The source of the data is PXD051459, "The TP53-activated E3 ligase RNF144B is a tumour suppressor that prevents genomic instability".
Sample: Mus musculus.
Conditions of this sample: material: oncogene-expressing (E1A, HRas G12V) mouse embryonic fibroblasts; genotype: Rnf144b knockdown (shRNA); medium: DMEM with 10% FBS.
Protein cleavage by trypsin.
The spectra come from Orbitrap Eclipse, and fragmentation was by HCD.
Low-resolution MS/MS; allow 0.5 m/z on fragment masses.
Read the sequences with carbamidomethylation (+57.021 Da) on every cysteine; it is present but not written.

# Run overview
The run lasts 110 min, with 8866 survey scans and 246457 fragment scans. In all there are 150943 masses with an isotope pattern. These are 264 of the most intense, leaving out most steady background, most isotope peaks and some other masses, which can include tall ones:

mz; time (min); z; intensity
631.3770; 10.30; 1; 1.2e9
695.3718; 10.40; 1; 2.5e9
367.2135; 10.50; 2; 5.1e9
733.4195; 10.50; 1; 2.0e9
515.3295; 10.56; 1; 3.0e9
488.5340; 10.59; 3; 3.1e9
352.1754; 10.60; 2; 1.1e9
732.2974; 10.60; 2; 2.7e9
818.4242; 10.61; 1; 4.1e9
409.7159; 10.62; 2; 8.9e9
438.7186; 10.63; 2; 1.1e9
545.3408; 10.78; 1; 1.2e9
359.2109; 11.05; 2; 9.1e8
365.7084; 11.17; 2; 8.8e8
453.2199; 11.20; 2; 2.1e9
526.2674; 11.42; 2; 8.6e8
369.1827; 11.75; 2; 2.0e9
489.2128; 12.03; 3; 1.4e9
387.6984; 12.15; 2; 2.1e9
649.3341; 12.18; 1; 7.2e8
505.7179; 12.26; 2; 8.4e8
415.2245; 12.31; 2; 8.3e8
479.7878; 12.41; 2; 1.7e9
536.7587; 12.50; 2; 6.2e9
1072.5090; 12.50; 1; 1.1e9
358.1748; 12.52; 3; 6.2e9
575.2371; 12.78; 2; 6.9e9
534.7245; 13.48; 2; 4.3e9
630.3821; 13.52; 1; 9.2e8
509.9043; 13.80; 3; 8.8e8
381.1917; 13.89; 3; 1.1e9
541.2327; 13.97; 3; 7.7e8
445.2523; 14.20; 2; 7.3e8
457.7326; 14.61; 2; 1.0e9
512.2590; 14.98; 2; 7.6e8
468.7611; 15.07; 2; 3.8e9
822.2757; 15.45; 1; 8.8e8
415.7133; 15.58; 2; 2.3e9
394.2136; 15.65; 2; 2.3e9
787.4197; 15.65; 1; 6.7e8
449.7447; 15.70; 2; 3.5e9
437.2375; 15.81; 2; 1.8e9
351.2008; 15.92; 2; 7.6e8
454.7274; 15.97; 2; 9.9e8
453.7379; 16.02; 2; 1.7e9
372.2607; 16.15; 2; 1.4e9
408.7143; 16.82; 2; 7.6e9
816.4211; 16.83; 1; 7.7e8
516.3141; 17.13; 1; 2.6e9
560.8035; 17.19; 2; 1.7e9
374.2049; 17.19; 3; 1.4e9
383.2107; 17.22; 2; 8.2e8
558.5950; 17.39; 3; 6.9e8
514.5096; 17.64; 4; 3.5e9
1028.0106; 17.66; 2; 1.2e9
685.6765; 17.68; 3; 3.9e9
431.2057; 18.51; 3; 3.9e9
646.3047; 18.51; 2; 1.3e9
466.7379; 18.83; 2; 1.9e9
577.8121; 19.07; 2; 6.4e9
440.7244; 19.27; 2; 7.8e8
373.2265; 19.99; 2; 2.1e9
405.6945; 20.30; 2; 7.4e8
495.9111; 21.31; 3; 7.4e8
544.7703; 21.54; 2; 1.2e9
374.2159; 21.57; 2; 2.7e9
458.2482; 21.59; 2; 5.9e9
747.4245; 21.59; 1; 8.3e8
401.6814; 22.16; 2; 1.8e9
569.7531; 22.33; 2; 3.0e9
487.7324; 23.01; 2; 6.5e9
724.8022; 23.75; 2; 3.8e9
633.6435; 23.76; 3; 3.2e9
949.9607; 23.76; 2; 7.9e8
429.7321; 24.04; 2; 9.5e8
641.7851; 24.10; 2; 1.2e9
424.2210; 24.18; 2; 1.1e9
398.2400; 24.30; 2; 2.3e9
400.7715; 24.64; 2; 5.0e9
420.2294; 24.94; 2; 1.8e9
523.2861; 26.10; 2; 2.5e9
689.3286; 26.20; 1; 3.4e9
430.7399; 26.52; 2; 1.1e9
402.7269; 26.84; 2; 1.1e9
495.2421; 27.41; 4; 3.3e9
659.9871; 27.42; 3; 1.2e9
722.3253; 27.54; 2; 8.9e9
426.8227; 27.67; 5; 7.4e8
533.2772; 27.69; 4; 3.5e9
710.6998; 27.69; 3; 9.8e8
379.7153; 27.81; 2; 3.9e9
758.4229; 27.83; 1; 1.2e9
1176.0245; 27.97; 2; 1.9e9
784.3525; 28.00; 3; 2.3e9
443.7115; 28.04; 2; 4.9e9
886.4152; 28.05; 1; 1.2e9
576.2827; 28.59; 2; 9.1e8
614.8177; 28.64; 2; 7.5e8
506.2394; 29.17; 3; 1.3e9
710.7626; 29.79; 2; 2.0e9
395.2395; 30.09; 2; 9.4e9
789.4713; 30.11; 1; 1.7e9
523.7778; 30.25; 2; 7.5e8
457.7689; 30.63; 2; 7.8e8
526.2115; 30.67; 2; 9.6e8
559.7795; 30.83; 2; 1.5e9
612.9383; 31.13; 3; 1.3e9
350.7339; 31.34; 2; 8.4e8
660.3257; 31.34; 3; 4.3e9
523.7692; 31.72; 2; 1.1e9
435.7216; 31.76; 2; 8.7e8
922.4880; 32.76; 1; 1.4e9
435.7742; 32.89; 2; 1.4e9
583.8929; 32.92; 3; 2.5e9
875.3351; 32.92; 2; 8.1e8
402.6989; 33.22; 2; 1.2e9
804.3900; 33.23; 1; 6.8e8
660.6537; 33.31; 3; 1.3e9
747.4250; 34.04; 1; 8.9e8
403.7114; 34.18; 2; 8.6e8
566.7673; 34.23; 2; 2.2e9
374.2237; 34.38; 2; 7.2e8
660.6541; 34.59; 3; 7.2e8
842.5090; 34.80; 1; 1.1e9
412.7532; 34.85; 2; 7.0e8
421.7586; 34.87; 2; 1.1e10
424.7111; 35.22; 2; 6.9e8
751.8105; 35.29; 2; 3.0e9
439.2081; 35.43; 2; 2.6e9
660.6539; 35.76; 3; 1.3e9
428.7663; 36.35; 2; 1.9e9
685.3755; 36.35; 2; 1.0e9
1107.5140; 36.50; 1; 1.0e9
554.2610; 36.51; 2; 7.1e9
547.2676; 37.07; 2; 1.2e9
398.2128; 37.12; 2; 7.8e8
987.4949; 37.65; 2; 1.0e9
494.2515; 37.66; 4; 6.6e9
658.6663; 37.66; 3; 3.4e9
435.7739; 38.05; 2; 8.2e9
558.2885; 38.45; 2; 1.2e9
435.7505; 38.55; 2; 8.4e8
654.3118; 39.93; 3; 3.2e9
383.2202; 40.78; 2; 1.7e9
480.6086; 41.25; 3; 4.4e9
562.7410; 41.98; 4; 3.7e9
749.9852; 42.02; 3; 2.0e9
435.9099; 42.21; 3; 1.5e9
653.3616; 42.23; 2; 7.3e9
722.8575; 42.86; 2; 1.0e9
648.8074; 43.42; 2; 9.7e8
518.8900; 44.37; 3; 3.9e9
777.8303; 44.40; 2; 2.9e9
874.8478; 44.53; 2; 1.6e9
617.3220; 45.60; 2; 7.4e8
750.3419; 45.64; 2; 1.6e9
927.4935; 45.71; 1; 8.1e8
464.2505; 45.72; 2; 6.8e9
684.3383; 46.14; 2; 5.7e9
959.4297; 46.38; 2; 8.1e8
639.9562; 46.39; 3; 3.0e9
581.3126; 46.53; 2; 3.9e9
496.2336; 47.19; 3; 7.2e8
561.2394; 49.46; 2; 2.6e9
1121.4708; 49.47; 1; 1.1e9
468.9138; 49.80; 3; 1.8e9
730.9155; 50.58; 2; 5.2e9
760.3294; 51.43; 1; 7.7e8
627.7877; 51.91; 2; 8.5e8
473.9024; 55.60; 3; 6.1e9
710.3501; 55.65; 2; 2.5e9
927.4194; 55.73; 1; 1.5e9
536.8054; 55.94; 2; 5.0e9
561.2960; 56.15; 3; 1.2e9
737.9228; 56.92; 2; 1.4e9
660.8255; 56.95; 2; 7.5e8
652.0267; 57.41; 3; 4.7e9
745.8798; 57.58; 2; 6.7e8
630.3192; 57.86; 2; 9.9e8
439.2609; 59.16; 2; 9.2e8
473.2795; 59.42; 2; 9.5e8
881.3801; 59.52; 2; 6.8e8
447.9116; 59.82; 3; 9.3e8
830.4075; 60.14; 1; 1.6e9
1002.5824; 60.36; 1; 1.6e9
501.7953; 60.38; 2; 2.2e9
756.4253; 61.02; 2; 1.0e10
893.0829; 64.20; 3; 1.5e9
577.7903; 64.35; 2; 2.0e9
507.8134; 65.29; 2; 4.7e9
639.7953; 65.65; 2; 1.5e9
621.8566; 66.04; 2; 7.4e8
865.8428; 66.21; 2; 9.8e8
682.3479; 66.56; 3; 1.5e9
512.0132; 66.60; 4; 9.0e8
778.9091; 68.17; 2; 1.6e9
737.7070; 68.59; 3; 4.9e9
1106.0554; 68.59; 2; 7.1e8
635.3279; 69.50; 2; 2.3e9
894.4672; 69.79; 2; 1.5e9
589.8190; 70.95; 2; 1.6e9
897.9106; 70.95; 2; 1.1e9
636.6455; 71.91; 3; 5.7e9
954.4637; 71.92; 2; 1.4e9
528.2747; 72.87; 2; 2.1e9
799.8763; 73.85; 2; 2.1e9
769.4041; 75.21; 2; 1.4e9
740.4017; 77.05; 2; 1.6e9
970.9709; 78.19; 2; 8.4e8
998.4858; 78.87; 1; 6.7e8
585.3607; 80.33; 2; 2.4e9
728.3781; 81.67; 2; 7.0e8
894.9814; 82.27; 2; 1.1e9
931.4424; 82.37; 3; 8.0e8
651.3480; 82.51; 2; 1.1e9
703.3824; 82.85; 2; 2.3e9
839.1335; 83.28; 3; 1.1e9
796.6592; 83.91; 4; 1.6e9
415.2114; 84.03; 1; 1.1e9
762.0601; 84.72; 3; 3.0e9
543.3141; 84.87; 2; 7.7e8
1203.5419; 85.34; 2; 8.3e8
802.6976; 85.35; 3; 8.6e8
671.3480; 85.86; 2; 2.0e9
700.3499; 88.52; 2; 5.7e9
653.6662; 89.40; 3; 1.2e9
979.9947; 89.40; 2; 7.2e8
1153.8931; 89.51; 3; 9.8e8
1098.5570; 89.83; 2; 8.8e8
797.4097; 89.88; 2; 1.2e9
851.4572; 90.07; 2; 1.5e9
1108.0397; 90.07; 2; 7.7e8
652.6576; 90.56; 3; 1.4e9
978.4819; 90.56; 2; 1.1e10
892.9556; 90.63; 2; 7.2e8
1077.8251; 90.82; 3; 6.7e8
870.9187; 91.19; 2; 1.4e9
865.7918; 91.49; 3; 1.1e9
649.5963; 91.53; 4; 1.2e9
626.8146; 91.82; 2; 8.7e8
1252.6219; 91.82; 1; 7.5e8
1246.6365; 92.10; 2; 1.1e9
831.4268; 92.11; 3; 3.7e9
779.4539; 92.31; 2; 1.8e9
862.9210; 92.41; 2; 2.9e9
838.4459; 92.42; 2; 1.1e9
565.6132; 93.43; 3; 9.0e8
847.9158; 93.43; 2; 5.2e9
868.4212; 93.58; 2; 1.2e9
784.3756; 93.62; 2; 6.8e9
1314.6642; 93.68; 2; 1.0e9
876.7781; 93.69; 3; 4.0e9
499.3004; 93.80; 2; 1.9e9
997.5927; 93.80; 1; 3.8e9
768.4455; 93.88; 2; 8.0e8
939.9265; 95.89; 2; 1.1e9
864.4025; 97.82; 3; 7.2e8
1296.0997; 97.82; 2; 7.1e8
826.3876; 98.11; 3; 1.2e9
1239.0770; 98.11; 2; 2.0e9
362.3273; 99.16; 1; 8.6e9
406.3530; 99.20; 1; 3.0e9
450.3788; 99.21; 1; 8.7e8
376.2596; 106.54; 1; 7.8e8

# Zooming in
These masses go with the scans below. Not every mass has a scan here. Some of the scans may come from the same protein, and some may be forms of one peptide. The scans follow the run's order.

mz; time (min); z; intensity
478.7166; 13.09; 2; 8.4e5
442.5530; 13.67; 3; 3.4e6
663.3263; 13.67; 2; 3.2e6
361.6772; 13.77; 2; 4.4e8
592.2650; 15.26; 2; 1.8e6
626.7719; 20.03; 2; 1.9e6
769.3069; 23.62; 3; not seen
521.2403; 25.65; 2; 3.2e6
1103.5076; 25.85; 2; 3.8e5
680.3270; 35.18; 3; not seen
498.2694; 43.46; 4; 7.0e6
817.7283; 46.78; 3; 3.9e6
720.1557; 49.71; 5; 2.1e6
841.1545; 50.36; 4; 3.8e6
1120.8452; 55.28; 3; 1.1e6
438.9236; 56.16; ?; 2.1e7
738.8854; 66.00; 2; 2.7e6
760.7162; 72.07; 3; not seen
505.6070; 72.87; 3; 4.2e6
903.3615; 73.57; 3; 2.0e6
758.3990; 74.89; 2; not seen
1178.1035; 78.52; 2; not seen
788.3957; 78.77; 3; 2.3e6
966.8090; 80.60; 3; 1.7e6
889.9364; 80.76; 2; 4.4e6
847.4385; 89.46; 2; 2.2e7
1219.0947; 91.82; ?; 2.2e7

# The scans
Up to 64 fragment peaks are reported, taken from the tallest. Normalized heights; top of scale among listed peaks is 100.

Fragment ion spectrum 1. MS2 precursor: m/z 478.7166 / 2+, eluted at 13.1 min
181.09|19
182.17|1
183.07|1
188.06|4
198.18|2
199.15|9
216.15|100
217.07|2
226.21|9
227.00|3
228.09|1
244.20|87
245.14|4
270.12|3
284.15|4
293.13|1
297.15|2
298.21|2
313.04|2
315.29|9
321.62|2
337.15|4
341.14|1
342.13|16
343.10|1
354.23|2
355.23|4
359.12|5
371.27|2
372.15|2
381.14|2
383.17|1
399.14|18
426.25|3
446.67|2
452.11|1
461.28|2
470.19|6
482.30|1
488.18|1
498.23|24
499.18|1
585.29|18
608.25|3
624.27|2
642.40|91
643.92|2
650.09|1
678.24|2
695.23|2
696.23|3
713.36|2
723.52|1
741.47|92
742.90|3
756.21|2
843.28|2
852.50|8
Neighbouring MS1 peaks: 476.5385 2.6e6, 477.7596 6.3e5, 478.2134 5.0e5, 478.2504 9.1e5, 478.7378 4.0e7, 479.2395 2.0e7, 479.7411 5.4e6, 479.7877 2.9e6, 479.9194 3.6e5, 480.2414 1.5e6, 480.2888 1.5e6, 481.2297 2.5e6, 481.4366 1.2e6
Identified fragments: {"244.20": "y2 +PQ", "359.12": "y3 +D", "585.29": "y5 +PE", "642.40": "y6 +G", "741.47": "y7 +V", "216.15": "b2 +SQ", "315.29": "b3 +V", "713.36": "b7", "226.21": "y2-H2O", "342.13": "y3-NH3", "852.50": "y8-NH3", "198.18": "b2-H2O", "199.15": "b2-NH3", "355.23": "b4-NH3", "695.23": "b7-H2O", "696.23": "b7-NH3", "188.06": "a2"}
Peptide: SQVGPEDPQ, 0.90
Protein: Opioid growth factor receptor (Ogfr, Q99PG2)

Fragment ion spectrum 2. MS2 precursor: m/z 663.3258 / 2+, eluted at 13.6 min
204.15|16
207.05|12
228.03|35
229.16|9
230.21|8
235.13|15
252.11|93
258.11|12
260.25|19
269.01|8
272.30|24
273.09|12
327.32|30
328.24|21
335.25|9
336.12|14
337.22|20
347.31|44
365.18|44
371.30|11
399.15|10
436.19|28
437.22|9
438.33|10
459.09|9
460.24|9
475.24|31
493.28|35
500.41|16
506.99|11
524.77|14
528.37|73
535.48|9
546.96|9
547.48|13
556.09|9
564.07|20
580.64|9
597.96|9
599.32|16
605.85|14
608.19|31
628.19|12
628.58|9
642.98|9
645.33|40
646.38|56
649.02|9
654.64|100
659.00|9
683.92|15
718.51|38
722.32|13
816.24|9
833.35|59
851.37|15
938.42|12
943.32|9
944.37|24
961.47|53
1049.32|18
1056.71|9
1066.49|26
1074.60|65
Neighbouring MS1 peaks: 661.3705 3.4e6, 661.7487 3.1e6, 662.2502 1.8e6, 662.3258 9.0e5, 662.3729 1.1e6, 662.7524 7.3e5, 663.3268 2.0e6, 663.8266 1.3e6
Identified fragments: {"260.25": "y2 +LK", "718.51": "y6", "833.35": "y7 +N(+0.98)", "961.47": "y8 +Q", "1074.60": "y9 +L", "252.11": "b2 +HN", "365.18": "b3 +L", "493.28": "b4 +Q", "608.19": "b5 +N(+0.98)", "722.32": "b6 +N", "851.37": "b7 +E", "938.42": "b8 +S", "1066.49": "b9 +Q", "235.13": "b2-NH3", "337.22": "a3", "475.24": "y4 or b4-H2O", "654.64": "parent-H2O 2+"}
Peptide: HNLQN(+0.98)NESQLK, 0.98
Protein: Structural maintenance of chromosomes protein 2 (Smc2, Q8CG48)

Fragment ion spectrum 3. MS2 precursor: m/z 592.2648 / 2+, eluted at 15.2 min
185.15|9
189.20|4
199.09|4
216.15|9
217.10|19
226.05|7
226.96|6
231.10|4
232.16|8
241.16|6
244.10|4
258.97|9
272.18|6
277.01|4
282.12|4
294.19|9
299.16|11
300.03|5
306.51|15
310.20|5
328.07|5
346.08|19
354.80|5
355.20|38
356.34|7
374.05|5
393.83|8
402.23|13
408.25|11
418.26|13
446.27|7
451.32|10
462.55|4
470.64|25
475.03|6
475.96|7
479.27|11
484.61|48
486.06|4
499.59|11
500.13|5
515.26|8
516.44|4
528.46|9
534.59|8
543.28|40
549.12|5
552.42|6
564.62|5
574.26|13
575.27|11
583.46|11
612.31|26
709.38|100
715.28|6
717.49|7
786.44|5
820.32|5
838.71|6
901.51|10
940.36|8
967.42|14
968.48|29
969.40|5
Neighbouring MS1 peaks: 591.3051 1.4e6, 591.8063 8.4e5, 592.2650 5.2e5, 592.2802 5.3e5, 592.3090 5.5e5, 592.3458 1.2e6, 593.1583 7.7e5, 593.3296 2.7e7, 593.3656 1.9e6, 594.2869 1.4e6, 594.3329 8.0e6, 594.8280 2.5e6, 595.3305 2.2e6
Identified fragments: {"232.16": "y2 +GR", "418.26": "y4 +AD", "515.26": "y5 +P", "612.31": "y6 +P", "709.38": "y7 +P", "355.20": "y7 2+", "967.42": "y9 +EE", "484.61": "y9 2+", "217.10": "b2 +TD", "346.08": "b3 +E", "199.09": "b2-H2O", "328.07": "b3-H2O", "189.20": "a2", "583.46": "parent-H2O 2+"}
Peptide: TDEEPPPADGR, 0.99
Protein: Uncharacterized protein KIAA1143 homolog (Q8K039)

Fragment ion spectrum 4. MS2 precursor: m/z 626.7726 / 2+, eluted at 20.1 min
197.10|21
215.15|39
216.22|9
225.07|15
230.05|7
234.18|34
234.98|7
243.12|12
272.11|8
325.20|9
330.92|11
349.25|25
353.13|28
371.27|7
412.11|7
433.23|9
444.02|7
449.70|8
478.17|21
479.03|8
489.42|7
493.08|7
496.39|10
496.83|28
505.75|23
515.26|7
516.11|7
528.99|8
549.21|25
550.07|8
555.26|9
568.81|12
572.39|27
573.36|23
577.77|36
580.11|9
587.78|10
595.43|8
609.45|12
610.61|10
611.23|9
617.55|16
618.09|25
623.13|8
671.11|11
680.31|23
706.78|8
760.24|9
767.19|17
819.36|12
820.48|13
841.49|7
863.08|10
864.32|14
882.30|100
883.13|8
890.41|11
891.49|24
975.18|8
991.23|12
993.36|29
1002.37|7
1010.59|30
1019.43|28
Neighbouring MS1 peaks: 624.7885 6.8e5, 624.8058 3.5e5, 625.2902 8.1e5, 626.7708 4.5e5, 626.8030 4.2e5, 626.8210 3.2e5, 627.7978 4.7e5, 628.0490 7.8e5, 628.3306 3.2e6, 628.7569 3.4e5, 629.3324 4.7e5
Identified fragments: {"234.18": "y2 +SK", "349.25": "y3 +D", "478.17": "y4 +E", "549.21": "y5 +A", "680.31": "y6 +M", "767.19": "y7 +S", "882.30": "y8 +N(+0.98)", "1010.59": "y9 +Q", "505.75": "y9 2+", "243.12": "b2 +EL", "371.27": "b3 +Q", "1019.43": "b9", "864.32": "y8-H2O", "993.36": "y9-NH3", "225.07": "b2-H2O", "353.13": "b3-H2O", "555.26": "b5-H2O", "1002.37": "b9-NH3", "215.15": "a2", "618.09": "parent-H2O 2+", "479.03": "y4 isotope", "550.07": "y5 isotope", "883.13": "y8 isotope"}
Peptide: ELQN(+0.98)SMAEDSK, 0.99
Protein: Structural maintenance of chromosomes protein 2 (Smc2, Q8CG48)

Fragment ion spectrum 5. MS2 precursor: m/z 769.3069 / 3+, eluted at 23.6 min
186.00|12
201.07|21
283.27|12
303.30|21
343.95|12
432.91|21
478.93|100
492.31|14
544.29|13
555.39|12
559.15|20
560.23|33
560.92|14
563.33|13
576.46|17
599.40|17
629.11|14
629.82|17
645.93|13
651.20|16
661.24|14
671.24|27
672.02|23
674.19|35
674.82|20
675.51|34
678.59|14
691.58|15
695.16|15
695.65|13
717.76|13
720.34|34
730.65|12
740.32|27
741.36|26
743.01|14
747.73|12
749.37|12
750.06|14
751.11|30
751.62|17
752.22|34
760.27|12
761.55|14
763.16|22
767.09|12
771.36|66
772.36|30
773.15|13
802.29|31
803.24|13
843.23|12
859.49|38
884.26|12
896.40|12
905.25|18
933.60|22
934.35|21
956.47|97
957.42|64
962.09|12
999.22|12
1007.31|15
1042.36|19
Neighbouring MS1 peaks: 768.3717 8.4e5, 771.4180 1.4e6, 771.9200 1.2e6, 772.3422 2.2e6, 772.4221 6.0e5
Identified fragments: {"303.30": "y2 +QR", "560.23": "y4 +EQ", "674.19": "y5 +N", "802.29": "y6 +Q", "859.49": "y7 +G", "956.47": "y8 +P", "478.93": "y8 2+", "201.07": "b2 +AE", "544.29": "b5 +PMD", "760.27": "b7 +TD", "675.51": "b12 2+", "803.24": "y6 isotope", "957.42": "y8 isotope"}
Peptide: AEPMDTDDNSNCPGQNEQQR, 0.99
Protein: Mediator of RNA polymerase II transcription subunit 7 (Med7, Q9CZB6)

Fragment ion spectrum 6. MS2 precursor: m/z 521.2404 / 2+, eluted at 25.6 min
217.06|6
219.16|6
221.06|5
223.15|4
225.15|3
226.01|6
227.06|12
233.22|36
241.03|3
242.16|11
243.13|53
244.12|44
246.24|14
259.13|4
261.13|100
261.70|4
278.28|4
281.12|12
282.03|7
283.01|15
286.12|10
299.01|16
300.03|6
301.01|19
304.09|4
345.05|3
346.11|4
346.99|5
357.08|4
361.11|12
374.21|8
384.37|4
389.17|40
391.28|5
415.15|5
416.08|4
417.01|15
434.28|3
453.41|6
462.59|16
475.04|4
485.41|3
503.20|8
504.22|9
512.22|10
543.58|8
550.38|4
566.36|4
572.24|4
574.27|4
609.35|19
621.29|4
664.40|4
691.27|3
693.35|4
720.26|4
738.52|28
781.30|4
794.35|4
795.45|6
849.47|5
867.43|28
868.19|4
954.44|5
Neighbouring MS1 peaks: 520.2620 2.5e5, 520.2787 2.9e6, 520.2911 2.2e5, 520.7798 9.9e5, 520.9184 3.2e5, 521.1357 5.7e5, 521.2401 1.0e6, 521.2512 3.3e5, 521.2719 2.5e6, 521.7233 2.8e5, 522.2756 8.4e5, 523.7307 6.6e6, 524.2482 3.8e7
Identified fragments: {"246.24": "y2 +VK", "361.11": "y3 +D", "609.35": "y5 +FT", "738.52": "y6 +E", "867.43": "y7 +E", "954.44": "y8 +S", "304.09": "b3 +SSE", "849.47": "y7-H2O", "286.12": "b3-H2O", "415.15": "b4-H2O", "512.22": "parent-H2O 2+"}
Peptide: SSEEFTDVK, 0.99
Protein: U3 small nucleolar RNA-associated protein 25 homolog (Utp25, Q8BTT6)

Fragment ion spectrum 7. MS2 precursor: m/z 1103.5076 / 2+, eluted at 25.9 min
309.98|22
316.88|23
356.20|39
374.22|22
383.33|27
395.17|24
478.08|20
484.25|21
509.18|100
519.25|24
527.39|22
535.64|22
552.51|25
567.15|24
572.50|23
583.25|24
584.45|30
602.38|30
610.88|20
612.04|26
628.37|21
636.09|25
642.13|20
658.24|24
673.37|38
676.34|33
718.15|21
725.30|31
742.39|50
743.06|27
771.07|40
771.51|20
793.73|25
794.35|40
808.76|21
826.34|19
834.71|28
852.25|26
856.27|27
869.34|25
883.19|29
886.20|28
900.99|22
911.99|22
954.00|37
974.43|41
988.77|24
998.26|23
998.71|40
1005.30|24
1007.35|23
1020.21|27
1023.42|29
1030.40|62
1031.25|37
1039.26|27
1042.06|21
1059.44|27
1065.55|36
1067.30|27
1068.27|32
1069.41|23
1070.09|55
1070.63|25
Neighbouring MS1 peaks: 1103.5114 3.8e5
Identified fragments: {"794.35": "y9", "998.71": "y11 +GF", "954.00": "y20 2+", "1068.27": "y24 2+", "673.37": "b9", "974.43": "b12 +TLS", "484.25": "b7-NH3", "869.34": "b11-H2O"}
Peptide: AGGGGSNATTLSHPGFGTSGGSSNK, 0.90
Protein: Bromodomain-containing protein 2 (Brd2, Q7JJ13)

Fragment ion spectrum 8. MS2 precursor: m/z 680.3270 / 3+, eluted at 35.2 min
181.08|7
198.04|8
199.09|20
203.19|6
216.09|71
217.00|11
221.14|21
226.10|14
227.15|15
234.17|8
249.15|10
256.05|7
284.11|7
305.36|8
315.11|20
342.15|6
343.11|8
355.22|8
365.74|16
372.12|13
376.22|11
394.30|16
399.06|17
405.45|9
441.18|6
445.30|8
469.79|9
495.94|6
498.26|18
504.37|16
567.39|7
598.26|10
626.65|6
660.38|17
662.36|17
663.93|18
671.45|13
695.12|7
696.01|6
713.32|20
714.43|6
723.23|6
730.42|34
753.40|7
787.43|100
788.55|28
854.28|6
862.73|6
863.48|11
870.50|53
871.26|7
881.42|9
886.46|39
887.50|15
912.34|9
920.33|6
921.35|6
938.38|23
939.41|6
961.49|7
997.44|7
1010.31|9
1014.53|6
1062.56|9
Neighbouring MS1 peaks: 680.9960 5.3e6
Relative to scan 1, the neutral mass is about 1082.54 Da heavier. The peaks in common include that scan's b2, b3 and b7.
Identified fragments: {"234.17": "y2 +SK", "376.22": "y4 +AA", "504.37": "y5 +Q", "730.42": "y7 +PE", "365.74": "y7 2+", "787.43": "y8 +G", "394.30": "y8 2+", "886.46": "y9 +V", "1014.53": "y10 +Q", "663.93": "y13 2+ +PQS", "912.34": "y18 2+", "216.09": "b2 +SQ", "315.11": "b3 +V", "372.12": "b4 +G", "598.26": "b6 +PE", "713.32": "b7 +D", "938.38": "b9 +PQ", "198.04": "b2-H2O", "199.09": "b2-NH3", "355.22": "b4-NH3", "920.33": "b9-H2O", "921.35": "b9-NH3", "714.43": "b7 isotope", "788.55": "y8 isotope", "887.50": "y9 isotope", "939.41": "b9 isotope"}
Peptide: SQVGPEDPQSQVGPEQAASK, 0.99
Protein: Opioid growth factor receptor (Ogfr, Q99PG2)

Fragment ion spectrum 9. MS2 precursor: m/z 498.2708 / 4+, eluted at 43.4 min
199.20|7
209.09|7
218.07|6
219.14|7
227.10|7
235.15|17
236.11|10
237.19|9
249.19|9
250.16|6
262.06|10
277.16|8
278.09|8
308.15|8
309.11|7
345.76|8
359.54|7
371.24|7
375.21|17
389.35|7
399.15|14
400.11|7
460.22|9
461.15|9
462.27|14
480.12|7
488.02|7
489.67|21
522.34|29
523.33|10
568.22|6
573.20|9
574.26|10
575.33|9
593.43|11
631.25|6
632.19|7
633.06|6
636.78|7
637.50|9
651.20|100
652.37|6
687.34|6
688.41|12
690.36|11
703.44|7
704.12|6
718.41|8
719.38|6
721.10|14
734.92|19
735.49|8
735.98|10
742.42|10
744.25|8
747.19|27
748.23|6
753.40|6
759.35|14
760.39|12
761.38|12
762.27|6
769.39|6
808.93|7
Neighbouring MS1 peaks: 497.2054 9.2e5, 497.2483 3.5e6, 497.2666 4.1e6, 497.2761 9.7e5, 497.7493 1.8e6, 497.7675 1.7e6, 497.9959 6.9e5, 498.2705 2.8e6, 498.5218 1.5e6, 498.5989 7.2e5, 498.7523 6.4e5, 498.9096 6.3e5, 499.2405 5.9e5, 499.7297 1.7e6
Identified fragments: {"262.06": "y2 +SR", "375.21": "y3 +L", "522.34": "y4 +F", "593.43": "y5 +A", "690.36": "y6 +P", "703.44": "y12 2+", "747.19": "y13 2+ +S", "574.26": "y15 3+ +QV", "399.15": "b3 +RNQ", "651.20": "b11 2+", "734.92": "b13 2+ +PA", "371.24": "a3", "523.33": "y4 isotope"}
Peptide: RNQVSYVRPAEPAFLSR, 0.99
Protein: Uncharacterized protein KIAA1143 homolog (Q8K039)

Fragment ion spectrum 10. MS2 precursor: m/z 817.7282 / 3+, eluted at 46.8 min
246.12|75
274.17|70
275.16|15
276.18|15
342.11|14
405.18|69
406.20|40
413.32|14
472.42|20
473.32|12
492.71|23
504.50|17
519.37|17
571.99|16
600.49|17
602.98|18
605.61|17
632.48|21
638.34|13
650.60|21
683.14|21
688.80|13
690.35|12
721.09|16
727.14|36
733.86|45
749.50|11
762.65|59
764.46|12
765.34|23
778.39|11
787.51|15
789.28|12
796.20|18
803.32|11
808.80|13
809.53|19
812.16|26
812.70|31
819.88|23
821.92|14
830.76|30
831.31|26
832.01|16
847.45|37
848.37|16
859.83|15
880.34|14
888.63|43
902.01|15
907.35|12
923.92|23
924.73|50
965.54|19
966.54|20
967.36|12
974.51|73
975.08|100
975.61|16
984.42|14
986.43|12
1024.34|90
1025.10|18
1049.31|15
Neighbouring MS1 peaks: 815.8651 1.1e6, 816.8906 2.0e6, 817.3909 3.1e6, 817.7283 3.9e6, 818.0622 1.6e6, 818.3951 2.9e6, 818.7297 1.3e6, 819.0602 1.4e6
Identified fragments: {"406.20": "y3 +CAR", "519.37": "y4 +I", "632.48": "y5 +I", "847.45": "y7 +NT", "984.42": "y8 +H", "600.49": "y11 2+ +SGA", "733.86": "y14 2+ +PAV", "762.65": "y15 2+ +G", "888.63": "y17 2+ +DH", "923.92": "y18 2+ +A", "974.51": "y19 2+ +T", "1024.34": "y20 2+ +V", "727.14": "y21 3+ +M", "274.17": "b2 +CL", "405.18": "b3 +M", "859.83": "b17 2+", "966.54": "y8-H2O", "246.12": "y2 or a2", "848.37": "y7 isotope", "967.36": "y8-H2O isotope"}
Peptide: CLMVTADHGPAVSGAHNTIICAR, 0.99
Protein: ATP-citrate synthase (Acly, Q91V92)

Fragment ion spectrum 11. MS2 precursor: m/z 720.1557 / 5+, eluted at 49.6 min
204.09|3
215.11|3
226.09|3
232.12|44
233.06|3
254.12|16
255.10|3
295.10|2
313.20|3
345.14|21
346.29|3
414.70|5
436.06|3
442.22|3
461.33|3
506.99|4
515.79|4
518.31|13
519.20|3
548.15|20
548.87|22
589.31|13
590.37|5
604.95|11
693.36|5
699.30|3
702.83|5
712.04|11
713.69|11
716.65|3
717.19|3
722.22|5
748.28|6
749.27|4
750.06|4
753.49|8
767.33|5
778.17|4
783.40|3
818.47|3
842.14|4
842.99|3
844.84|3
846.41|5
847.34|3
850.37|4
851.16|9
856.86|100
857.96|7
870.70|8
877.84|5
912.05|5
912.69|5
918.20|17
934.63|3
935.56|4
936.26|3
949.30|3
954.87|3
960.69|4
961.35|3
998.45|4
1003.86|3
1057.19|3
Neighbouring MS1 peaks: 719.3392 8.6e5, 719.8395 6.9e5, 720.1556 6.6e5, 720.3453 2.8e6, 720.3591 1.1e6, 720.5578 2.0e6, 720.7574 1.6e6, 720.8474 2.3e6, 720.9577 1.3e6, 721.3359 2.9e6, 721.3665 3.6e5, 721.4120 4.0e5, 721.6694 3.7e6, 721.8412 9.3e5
Identified fragments: {"232.12": "y2 +GR", "461.33": "y4 +TQ", "518.31": "y5 +G", "589.31": "y6 +A", "846.41": "y8 +QE", "856.86": "b24 3+", "918.20": "b26 3+ +PS", "519.20": "y5 isotope", "590.37": "y6 isotope", "847.34": "y8 isotope"}
Peptide: FRPQTISRPLMGLGQADKDEGPGDPSQEAGTQGR, 0.90
Protein: Opioid growth factor receptor (Ogfr, Q99PG2)

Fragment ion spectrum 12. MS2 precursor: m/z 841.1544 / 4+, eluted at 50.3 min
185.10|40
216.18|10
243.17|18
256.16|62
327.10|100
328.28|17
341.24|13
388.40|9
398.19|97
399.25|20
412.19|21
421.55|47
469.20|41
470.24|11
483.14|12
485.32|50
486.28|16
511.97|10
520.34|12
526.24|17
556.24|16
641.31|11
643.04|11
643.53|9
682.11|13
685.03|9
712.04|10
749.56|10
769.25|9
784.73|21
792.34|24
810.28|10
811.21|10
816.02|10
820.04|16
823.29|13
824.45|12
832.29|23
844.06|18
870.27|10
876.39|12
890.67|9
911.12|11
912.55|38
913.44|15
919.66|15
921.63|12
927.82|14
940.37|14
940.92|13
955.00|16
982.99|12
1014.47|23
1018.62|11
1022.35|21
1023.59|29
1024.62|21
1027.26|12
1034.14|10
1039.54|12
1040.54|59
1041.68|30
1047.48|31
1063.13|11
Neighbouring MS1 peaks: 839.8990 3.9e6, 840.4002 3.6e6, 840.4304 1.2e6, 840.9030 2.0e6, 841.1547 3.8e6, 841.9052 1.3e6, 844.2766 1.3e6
Identified fragments: {"485.32": "y5", "556.24": "y6 +A", "421.55": "y9 2+ +PTS", "912.55": "y10 +A", "1040.54": "y11 +Q", "185.10": "b2 +(+42.01)-AA", "256.16": "b3 +A", "327.10": "b4 +A", "398.19": "b5 +A", "469.20": "b6 +A", "526.24": "b7 +G", "982.99": "b22 2+", "1018.62": "b23 2+ +A", "940.37": "y21 2+ or y30-H2O 3+", "399.25": "b5 isotope", "470.24": "b6 isotope", "486.28": "y5 isotope", "913.44": "y10 isotope", "1041.68": "y11 isotope"}
Peptide: (+42.01)-AAAAAAGSGTPREEEAPGGEAAASQAQAPTSAPGGVR, 0.99
Protein: DNA polymerase epsilon subunit 4 (Pole4, Q9CQ36)

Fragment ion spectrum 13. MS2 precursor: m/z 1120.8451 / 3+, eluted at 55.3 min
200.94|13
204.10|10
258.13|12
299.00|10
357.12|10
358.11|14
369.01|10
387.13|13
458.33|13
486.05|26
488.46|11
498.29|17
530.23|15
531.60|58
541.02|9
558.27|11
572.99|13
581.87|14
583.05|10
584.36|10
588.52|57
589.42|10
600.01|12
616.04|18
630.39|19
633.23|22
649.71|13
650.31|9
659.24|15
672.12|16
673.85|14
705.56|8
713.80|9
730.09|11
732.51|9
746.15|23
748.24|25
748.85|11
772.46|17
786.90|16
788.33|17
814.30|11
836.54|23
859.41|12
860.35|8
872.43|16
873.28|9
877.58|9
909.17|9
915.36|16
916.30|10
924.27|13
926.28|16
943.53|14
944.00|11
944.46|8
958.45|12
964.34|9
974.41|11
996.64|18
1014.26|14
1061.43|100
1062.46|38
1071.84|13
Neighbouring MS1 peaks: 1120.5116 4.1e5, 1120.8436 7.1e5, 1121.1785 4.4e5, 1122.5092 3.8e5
Identified fragments: {"588.52": "y5", "748.24": "y6 +C", "964.34": "y8 +SE", "1061.43": "y9 +P", "531.60": "y9 2+", "630.39": "y11 2+ +PT", "673.85": "y12 2+ +S", "909.17": "y17 2+", "958.45": "y18 2+ +V", "358.11": "b3 +VEE", "486.05": "b5 +GA", "672.12": "b7 +EG", "943.53": "b10 +DGV", "1014.26": "b11 +A", "772.46": "b16 2+", "258.13": "y2-NH3", "915.36": "b19 2+ or a10", "589.42": "y5 isotope", "1062.46": "y9 isotope"}
Peptide: VEEGAEGDGVASNTQVQASALSPTPSECPESQK as its M+1 isotope, 0.98
Protein: Opioid growth factor receptor (Ogfr, Q99PG2)

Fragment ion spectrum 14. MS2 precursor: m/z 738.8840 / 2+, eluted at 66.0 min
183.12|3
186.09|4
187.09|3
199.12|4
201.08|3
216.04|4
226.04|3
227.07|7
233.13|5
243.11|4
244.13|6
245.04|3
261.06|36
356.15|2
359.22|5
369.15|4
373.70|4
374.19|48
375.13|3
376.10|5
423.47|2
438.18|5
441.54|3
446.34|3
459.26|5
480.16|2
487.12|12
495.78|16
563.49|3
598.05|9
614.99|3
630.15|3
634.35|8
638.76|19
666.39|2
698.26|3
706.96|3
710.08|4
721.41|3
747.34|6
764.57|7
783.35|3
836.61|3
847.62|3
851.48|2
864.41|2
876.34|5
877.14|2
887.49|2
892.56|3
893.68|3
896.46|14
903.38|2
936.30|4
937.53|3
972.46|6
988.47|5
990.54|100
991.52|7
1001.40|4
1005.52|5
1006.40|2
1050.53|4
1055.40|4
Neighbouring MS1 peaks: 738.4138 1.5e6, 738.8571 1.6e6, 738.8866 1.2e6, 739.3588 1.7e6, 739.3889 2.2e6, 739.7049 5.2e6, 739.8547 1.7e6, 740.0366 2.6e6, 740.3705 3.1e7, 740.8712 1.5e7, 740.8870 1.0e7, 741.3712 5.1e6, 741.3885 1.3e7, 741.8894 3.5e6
Identified fragments: {"990.54": "y9", "495.78": "y9 2+", "261.06": "b2 +ME", "374.19": "b3 +L", "487.12": "b4 +L", "988.47": "b9", "359.22": "y3-NH3", "747.34": "y7-NH3", "972.46": "y9-H2O", "243.11": "b2-H2O", "356.15": "b3-H2O", "233.13": "a2", "459.26": "a4", "375.13": "b3 isotope", "991.52": "y9 isotope"}
Peptide: MELLPETSSLTQK, 0.99
Protein: Cilia- and flagella-associated protein 36 (Cfap36, Q8C6E0)

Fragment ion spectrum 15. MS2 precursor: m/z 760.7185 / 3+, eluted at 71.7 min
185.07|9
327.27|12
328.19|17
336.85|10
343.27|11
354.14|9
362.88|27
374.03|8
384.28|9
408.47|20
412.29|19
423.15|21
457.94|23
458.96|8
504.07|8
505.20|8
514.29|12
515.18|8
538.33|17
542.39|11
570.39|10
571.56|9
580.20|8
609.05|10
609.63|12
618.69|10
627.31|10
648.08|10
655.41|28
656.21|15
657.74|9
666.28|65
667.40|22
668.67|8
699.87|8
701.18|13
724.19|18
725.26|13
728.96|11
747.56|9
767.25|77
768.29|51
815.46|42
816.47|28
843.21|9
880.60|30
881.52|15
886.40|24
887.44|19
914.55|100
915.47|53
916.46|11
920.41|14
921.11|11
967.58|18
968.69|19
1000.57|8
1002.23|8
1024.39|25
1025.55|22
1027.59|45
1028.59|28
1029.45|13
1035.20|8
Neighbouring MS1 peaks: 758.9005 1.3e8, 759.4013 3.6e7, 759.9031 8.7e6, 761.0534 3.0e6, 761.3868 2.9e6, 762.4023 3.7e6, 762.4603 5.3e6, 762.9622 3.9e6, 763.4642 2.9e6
Identified fragments: {"423.15": "y3 +TFR", "538.33": "y4 +D", "666.28": "y6 +GA", "767.25": "y7 +T", "384.28": "y7 2+", "880.60": "y8 +L", "967.58": "y9 +S", "1024.39": "y10 +G", "570.39": "y11 2+ +D", "627.31": "y13 2+ +GG", "327.27": "b3 +RGI", "542.39": "b5 +TN", "655.41": "b6 +L", "328.19": "b6 2+", "815.46": "b7 +C", "408.47": "b7 2+", "914.55": "b8 +V", "457.94": "b8 2+", "1027.59": "b9 +I", "657.74": "b13 2+", "701.18": "b14 2+ +S", "514.29": "b9 2+ or a5", "656.21": "b6 isotope", "667.40": "y6 isotope", "816.47": "b7 isotope", "881.52": "y8 isotope", "915.47": "b8 isotope", "1028.59": "b9 isotope"}
Peptide: RGITNLCVIGGDGSLTGADTFR, 0.99
Protein: ATP-dependent 6-phosphofructokinase, muscle type (Pfkm, P47857)

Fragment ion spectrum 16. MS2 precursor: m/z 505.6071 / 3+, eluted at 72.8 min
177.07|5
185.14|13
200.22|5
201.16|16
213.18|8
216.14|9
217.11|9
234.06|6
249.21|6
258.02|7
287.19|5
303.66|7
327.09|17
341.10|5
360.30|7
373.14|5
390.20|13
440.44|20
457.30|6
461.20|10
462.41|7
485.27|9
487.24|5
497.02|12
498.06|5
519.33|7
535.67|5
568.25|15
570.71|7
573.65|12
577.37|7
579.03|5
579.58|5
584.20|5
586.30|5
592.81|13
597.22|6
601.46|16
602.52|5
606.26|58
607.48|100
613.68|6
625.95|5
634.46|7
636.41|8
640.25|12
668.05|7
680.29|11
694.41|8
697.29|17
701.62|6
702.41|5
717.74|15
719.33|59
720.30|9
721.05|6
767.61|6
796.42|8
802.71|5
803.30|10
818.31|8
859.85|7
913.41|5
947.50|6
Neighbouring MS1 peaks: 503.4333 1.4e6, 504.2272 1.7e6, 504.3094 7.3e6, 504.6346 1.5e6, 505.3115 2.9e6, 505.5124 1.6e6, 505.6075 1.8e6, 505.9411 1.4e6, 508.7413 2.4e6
Identified fragments: {"390.20": "y3 +NEK", "519.33": "y4 +E", "606.26": "y5 +S", "719.33": "y6 +L", "360.30": "y6 2+", "818.31": "y7 +V", "947.50": "y8 +E", "213.18": "b2 +IV", "327.09": "b3 +N", "440.44": "b4 +L", "568.25": "b5 +Q", "697.29": "b6 +E", "796.42": "b7 +V", "373.14": "y3-NH3", "185.14": "a2", "720.30": "y6 isotope"}
Peptide: IVNLQEVLSENEK, 0.99
Protein: Structural maintenance of chromosomes protein 2 (Smc2, Q8CG48)

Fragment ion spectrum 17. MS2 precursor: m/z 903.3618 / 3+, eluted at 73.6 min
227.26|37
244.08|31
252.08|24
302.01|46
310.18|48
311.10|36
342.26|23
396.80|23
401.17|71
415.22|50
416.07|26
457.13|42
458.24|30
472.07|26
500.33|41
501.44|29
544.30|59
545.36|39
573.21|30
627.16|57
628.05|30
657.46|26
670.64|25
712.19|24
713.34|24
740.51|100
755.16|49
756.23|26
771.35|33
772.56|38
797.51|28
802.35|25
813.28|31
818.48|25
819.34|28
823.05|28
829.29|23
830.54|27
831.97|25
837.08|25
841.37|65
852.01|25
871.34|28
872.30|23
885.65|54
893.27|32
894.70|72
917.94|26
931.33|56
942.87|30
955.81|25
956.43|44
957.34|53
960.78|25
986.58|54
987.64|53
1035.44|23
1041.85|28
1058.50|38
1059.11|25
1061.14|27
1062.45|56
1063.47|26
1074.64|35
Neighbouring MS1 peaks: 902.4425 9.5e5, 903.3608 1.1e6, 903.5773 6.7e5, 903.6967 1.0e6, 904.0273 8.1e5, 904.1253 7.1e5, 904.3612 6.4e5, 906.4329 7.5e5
Identified fragments: {"310.18": "y2 +YK", "457.13": "y3 +F", "544.30": "y4 +S", "657.46": "y5 +L", "771.35": "y6 +N", "931.33": "y7 +C", "1062.45": "y8 +M", "755.16": "y12 2+", "813.28": "y13 2+ +D", "1041.85": "y17 2+", "252.08": "b2 +HN", "415.22": "b3 +Y", "627.16": "b5 +PD", "841.37": "b7 +LT", "956.43": "b8 +D", "628.05": "b5 isotope", "1063.47": "y8 isotope"}
Peptide: HNYPDLTDQDCN(+0.98)GDMCNLSFYK, 0.95
Protein: Opioid growth factor receptor (Ogfr, Q99PG2)

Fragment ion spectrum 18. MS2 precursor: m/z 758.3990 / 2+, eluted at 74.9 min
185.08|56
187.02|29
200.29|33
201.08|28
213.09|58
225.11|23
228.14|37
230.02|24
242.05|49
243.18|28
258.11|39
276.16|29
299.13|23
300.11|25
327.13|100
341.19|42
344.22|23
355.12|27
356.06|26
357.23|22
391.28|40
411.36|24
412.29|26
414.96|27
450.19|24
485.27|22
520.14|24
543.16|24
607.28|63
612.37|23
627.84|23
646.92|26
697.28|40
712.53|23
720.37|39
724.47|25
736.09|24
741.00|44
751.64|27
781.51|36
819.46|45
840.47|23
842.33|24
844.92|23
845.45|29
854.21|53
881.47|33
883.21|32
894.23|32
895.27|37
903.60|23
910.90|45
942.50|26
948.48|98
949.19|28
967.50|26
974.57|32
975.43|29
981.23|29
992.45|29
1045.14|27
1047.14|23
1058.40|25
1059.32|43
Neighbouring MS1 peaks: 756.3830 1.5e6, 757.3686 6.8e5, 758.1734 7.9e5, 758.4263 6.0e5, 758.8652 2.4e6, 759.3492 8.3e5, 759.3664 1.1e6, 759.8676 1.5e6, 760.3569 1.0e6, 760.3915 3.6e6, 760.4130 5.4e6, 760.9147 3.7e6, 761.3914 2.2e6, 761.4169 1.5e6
Compared with scan 16, this peptide measures about 0.98 Da heavier. Shared peaks include scan 16's b2, b3 and b6.
Identified fragments: {"276.16": "y2 +EK", "391.28": "y3 +N(+0.98)", "520.14": "y4 +E", "607.28": "y5 +S", "720.37": "y6 +L", "819.46": "y7 +V", "948.48": "y8 +E", "213.09": "b2 +IV", "327.13": "b3 +N", "697.28": "b6 +LQE", "185.08": "a2", "299.13": "a3", "412.29": "a4"}
Peptide: IVNLQEVLSEN(+0.98)EK, 0.99
Protein: Structural maintenance of chromosomes protein 2 (Smc2, Q8CG48)

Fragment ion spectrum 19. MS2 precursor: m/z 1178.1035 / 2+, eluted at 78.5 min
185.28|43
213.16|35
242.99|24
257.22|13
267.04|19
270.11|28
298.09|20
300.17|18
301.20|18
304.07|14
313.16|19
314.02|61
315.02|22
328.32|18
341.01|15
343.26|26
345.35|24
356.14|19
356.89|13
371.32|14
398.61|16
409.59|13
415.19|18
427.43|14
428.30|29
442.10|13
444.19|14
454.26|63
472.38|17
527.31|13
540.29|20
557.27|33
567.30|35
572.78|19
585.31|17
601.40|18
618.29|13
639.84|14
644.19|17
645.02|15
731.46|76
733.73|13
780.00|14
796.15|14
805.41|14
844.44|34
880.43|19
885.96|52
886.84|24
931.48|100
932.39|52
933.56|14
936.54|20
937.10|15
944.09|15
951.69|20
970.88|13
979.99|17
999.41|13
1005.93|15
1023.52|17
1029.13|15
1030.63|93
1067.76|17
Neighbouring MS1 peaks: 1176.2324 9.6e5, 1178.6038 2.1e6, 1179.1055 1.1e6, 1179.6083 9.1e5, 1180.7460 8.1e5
Identified fragments: {"345.35": "y3 +AVR", "731.46": "y7", "844.44": "y8 +L", "931.48": "y9 +S", "1030.63": "y10 +V", "780.00": "y15 2+", "885.96": "y17 2+ +PD", "936.54": "y18 2+ +T", "185.28": "b2 +AL", "298.09": "b3 +L", "427.43": "b4 +E", "585.31": "b6 +GT", "257.22": "y2-NH3", "328.32": "y3-NH3", "567.30": "b6-H2O", "880.43": "b9-H2O", "932.39": "y9 isotope"}
Peptide: ALLEGTPDTPACVVSLSGNQAVR, 0.99
Protein: ATP-dependent 6-phosphofructokinase, muscle type (Pfkm, P47857)

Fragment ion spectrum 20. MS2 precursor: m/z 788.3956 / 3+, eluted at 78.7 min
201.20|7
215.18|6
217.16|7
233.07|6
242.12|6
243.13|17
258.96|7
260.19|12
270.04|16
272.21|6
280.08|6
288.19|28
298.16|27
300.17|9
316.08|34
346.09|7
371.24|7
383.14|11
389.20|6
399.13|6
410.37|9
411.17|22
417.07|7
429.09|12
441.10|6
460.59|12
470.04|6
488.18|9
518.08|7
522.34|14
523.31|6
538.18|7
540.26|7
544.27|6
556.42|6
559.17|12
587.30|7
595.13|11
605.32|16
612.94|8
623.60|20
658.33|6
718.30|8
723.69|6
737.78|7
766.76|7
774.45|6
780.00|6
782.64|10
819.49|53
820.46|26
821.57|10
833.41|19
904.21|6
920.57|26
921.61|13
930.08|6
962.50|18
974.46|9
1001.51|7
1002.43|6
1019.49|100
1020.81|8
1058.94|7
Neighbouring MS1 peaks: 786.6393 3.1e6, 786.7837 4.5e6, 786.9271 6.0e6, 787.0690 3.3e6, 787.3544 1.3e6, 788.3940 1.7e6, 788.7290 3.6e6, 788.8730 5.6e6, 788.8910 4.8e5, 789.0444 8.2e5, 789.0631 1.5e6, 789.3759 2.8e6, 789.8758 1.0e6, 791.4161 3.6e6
Identified fragments: {"288.19": "y2 +LR", "522.34": "y4 +PH", "819.49": "y7 +PVT", "920.57": "y8 +T", "974.46": "y17 2+", "417.07": "b4", "488.18": "b5 +A", "658.33": "b7 +AV", "605.32": "y5-H2O", "270.04": "b3-H2O", "399.13": "b4-H2O", "260.19": "a3", "389.20": "a4", "410.37": "y7 2+ or y10-H2O 3+", "559.17": "b6 or b11 2+", "782.64": "parent-H2O 3+", "523.31": "y4 isotope", "820.46": "y7 isotope"}
Peptide: ASEEAAVTMINYYTPVTPHLR, 0.99
Protein: Polypyrimidine tract-binding protein 3 (Ptbp3, Q8BHD7)

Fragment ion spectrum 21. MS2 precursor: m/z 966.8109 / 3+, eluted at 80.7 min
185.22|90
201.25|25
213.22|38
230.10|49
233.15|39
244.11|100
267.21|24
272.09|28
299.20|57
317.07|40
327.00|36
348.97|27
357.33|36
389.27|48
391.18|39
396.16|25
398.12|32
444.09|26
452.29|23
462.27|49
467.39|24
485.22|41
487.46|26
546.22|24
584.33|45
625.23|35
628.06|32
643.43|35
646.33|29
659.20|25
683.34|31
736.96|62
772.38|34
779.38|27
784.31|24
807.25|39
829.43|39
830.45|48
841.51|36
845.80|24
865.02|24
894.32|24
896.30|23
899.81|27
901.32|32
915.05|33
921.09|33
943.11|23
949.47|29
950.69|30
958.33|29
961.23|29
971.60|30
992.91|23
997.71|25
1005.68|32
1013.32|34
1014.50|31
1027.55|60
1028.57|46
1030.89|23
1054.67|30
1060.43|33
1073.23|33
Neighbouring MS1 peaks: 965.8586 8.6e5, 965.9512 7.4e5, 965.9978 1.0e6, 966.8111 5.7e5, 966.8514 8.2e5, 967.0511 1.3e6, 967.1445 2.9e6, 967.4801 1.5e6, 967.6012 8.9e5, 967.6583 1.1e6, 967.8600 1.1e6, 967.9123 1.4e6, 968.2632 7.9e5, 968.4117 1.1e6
Identified fragments: {"244.11": "y2 +PK", "357.33": "y3 +L", "485.22": "y4 +Q", "584.33": "y5 +V", "683.34": "y6 +V", "841.51": "y8 +SA", "1027.55": "y10 +GE", "921.09": "y17 2+", "971.60": "y18 2+ +T", "807.25": "y22 3+", "230.10": "b3 +TGA", "317.07": "b4 +S", "829.43": "b8", "1073.23": "b20 2+", "625.23": "b6-H2O", "784.31": "b14-NH3 2+ or b14-H2O 2+", "1028.57": "y10 isotope"}
Peptide: TGASYYGEQTLHYIATN(+0.98)GESAVVQLPK, 0.95
Protein: Eukaryotic translation initiation factor 2A (Eif2a, Q8BJW6)

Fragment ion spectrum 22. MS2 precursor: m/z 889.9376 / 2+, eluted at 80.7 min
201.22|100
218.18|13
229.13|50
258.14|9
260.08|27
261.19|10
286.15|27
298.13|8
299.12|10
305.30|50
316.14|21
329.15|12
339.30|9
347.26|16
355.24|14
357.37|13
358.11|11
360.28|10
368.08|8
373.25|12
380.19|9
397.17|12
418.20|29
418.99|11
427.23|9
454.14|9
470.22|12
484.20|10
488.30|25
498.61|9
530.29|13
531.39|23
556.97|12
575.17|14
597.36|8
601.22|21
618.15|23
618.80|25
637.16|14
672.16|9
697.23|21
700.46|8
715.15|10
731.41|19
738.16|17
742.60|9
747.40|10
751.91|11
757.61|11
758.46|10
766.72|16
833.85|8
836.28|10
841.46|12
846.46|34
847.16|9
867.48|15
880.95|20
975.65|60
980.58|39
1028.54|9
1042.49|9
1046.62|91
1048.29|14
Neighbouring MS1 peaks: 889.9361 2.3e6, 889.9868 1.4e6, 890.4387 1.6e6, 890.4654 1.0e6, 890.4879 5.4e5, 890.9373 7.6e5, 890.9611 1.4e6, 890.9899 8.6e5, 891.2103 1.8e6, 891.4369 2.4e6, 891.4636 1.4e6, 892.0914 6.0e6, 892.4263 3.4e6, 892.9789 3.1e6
Identified fragments: {"218.18": "y2 +AK", "305.30": "y3 +S", "418.20": "y4 +L", "531.39": "y5 +L", "731.41": "y7 +LS", "846.46": "y8 +D", "975.65": "y9 +E", "1046.62": "y10 +A", "229.13": "b2 +DL", "316.14": "b3 +S", "373.25": "b4 +G", "488.30": "b5 +D", "575.17": "b6 +S", "1048.29": "b11", "298.13": "b3-H2O", "355.24": "b4-H2O", "470.22": "b5-H2O", "201.22": "a2", "880.95": "parent-H2O 2+"}
Peptide: DLSGDSGTAEDLSLLSAK, 0.99
Protein: Opioid growth factor receptor (Ogfr, Q99PG2)

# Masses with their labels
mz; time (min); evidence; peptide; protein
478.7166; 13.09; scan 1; SQVGPEDPQ; Ogfr
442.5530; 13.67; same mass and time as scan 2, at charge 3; HNLQN(+0.98)NESQLK; Smc2
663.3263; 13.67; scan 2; HNLQN(+0.98)NESQLK; Smc2
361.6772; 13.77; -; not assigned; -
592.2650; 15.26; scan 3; TDEEPPPADGR; Uncharacterized protein KIAA1143 homolog (Q8K039)
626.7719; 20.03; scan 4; ELQN(+0.98)SMAEDSK; Smc2
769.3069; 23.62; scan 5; AEPMDTDDNSNCPGQNEQQR; Med7
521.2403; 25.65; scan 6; SSEEFTDVK; Utp25
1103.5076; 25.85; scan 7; AGGGGSNATTLSHPGFGTSGGSSNK; Brd2
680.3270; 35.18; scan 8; SQVGPEDPQSQVGPEQAASK; Ogfr
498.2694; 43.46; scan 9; RNQVSYVRPAEPAFLSR; Uncharacterized protein KIAA1143 homolog (Q8K039)
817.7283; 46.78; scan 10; CLMVTADHGPAVSGAHNTIICAR; Acly
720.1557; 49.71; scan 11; FRPQTISRPLMGLGQADKDEGPGDPSQEAGTQGR; Ogfr
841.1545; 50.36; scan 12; (+42.01)-AAAAAAGSGTPREEEAPGGEAAASQAQAPTSAPGGVR; Pole4
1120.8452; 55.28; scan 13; VEEGAEGDGVASNTQVQASALSPTPSECPESQK as its M+1 isotope; Ogfr
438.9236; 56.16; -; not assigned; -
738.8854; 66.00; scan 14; MELLPETSSLTQK; Cfap36
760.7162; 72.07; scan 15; RGITNLCVIGGDGSLTGADTFR; Pfkm
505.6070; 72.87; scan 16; IVNLQEVLSENEK; Smc2
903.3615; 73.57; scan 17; HNYPDLTDQDCN(+0.98)GDMCNLSFYK; Ogfr
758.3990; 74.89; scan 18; IVNLQEVLSEN(+0.98)EK; Smc2
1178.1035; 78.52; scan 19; ALLEGTPDTPACVVSLSGNQAVR; Pfkm
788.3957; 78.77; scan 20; ASEEAAVTMINYYTPVTPHLR; Ptbp3
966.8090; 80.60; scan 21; TGASYYGEQTLHYIATN(+0.98)GESAVVQLPK; Eif2a
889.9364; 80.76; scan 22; DLSGDSGTAEDLSLLSAK; Ogfr
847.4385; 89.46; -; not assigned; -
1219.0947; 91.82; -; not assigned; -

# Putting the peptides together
- Scans 1, 8, 11, 13, 17 and 22: 6 peptides of Opioid growth factor receptor (Ogfr, Q99PG2). These scans cover residues 67-88, 285-318, 325-342, 431-463 and 581-600 of its 633 residues.
- Scans 2, 4, 16 and 18: 3 peptides of Structural maintenance of chromosomes protein 2 (Smc2, Q8CG48). These scans cover residues 260-272, 333-343 and 899-909 of its 1191 residues.
- Scans 3 and 9: 2 peptides of Uncharacterized protein KIAA1143 homolog (Q8K039). These scans cover residues 4-20 and 84-94 of its 155 residues.
- Scans 15 and 19: 2 peptides of ATP-dependent 6-phosphofructokinase, muscle type (Pfkm, P47857). These scans cover residues 108-129 and 323-345 of its 780 residues.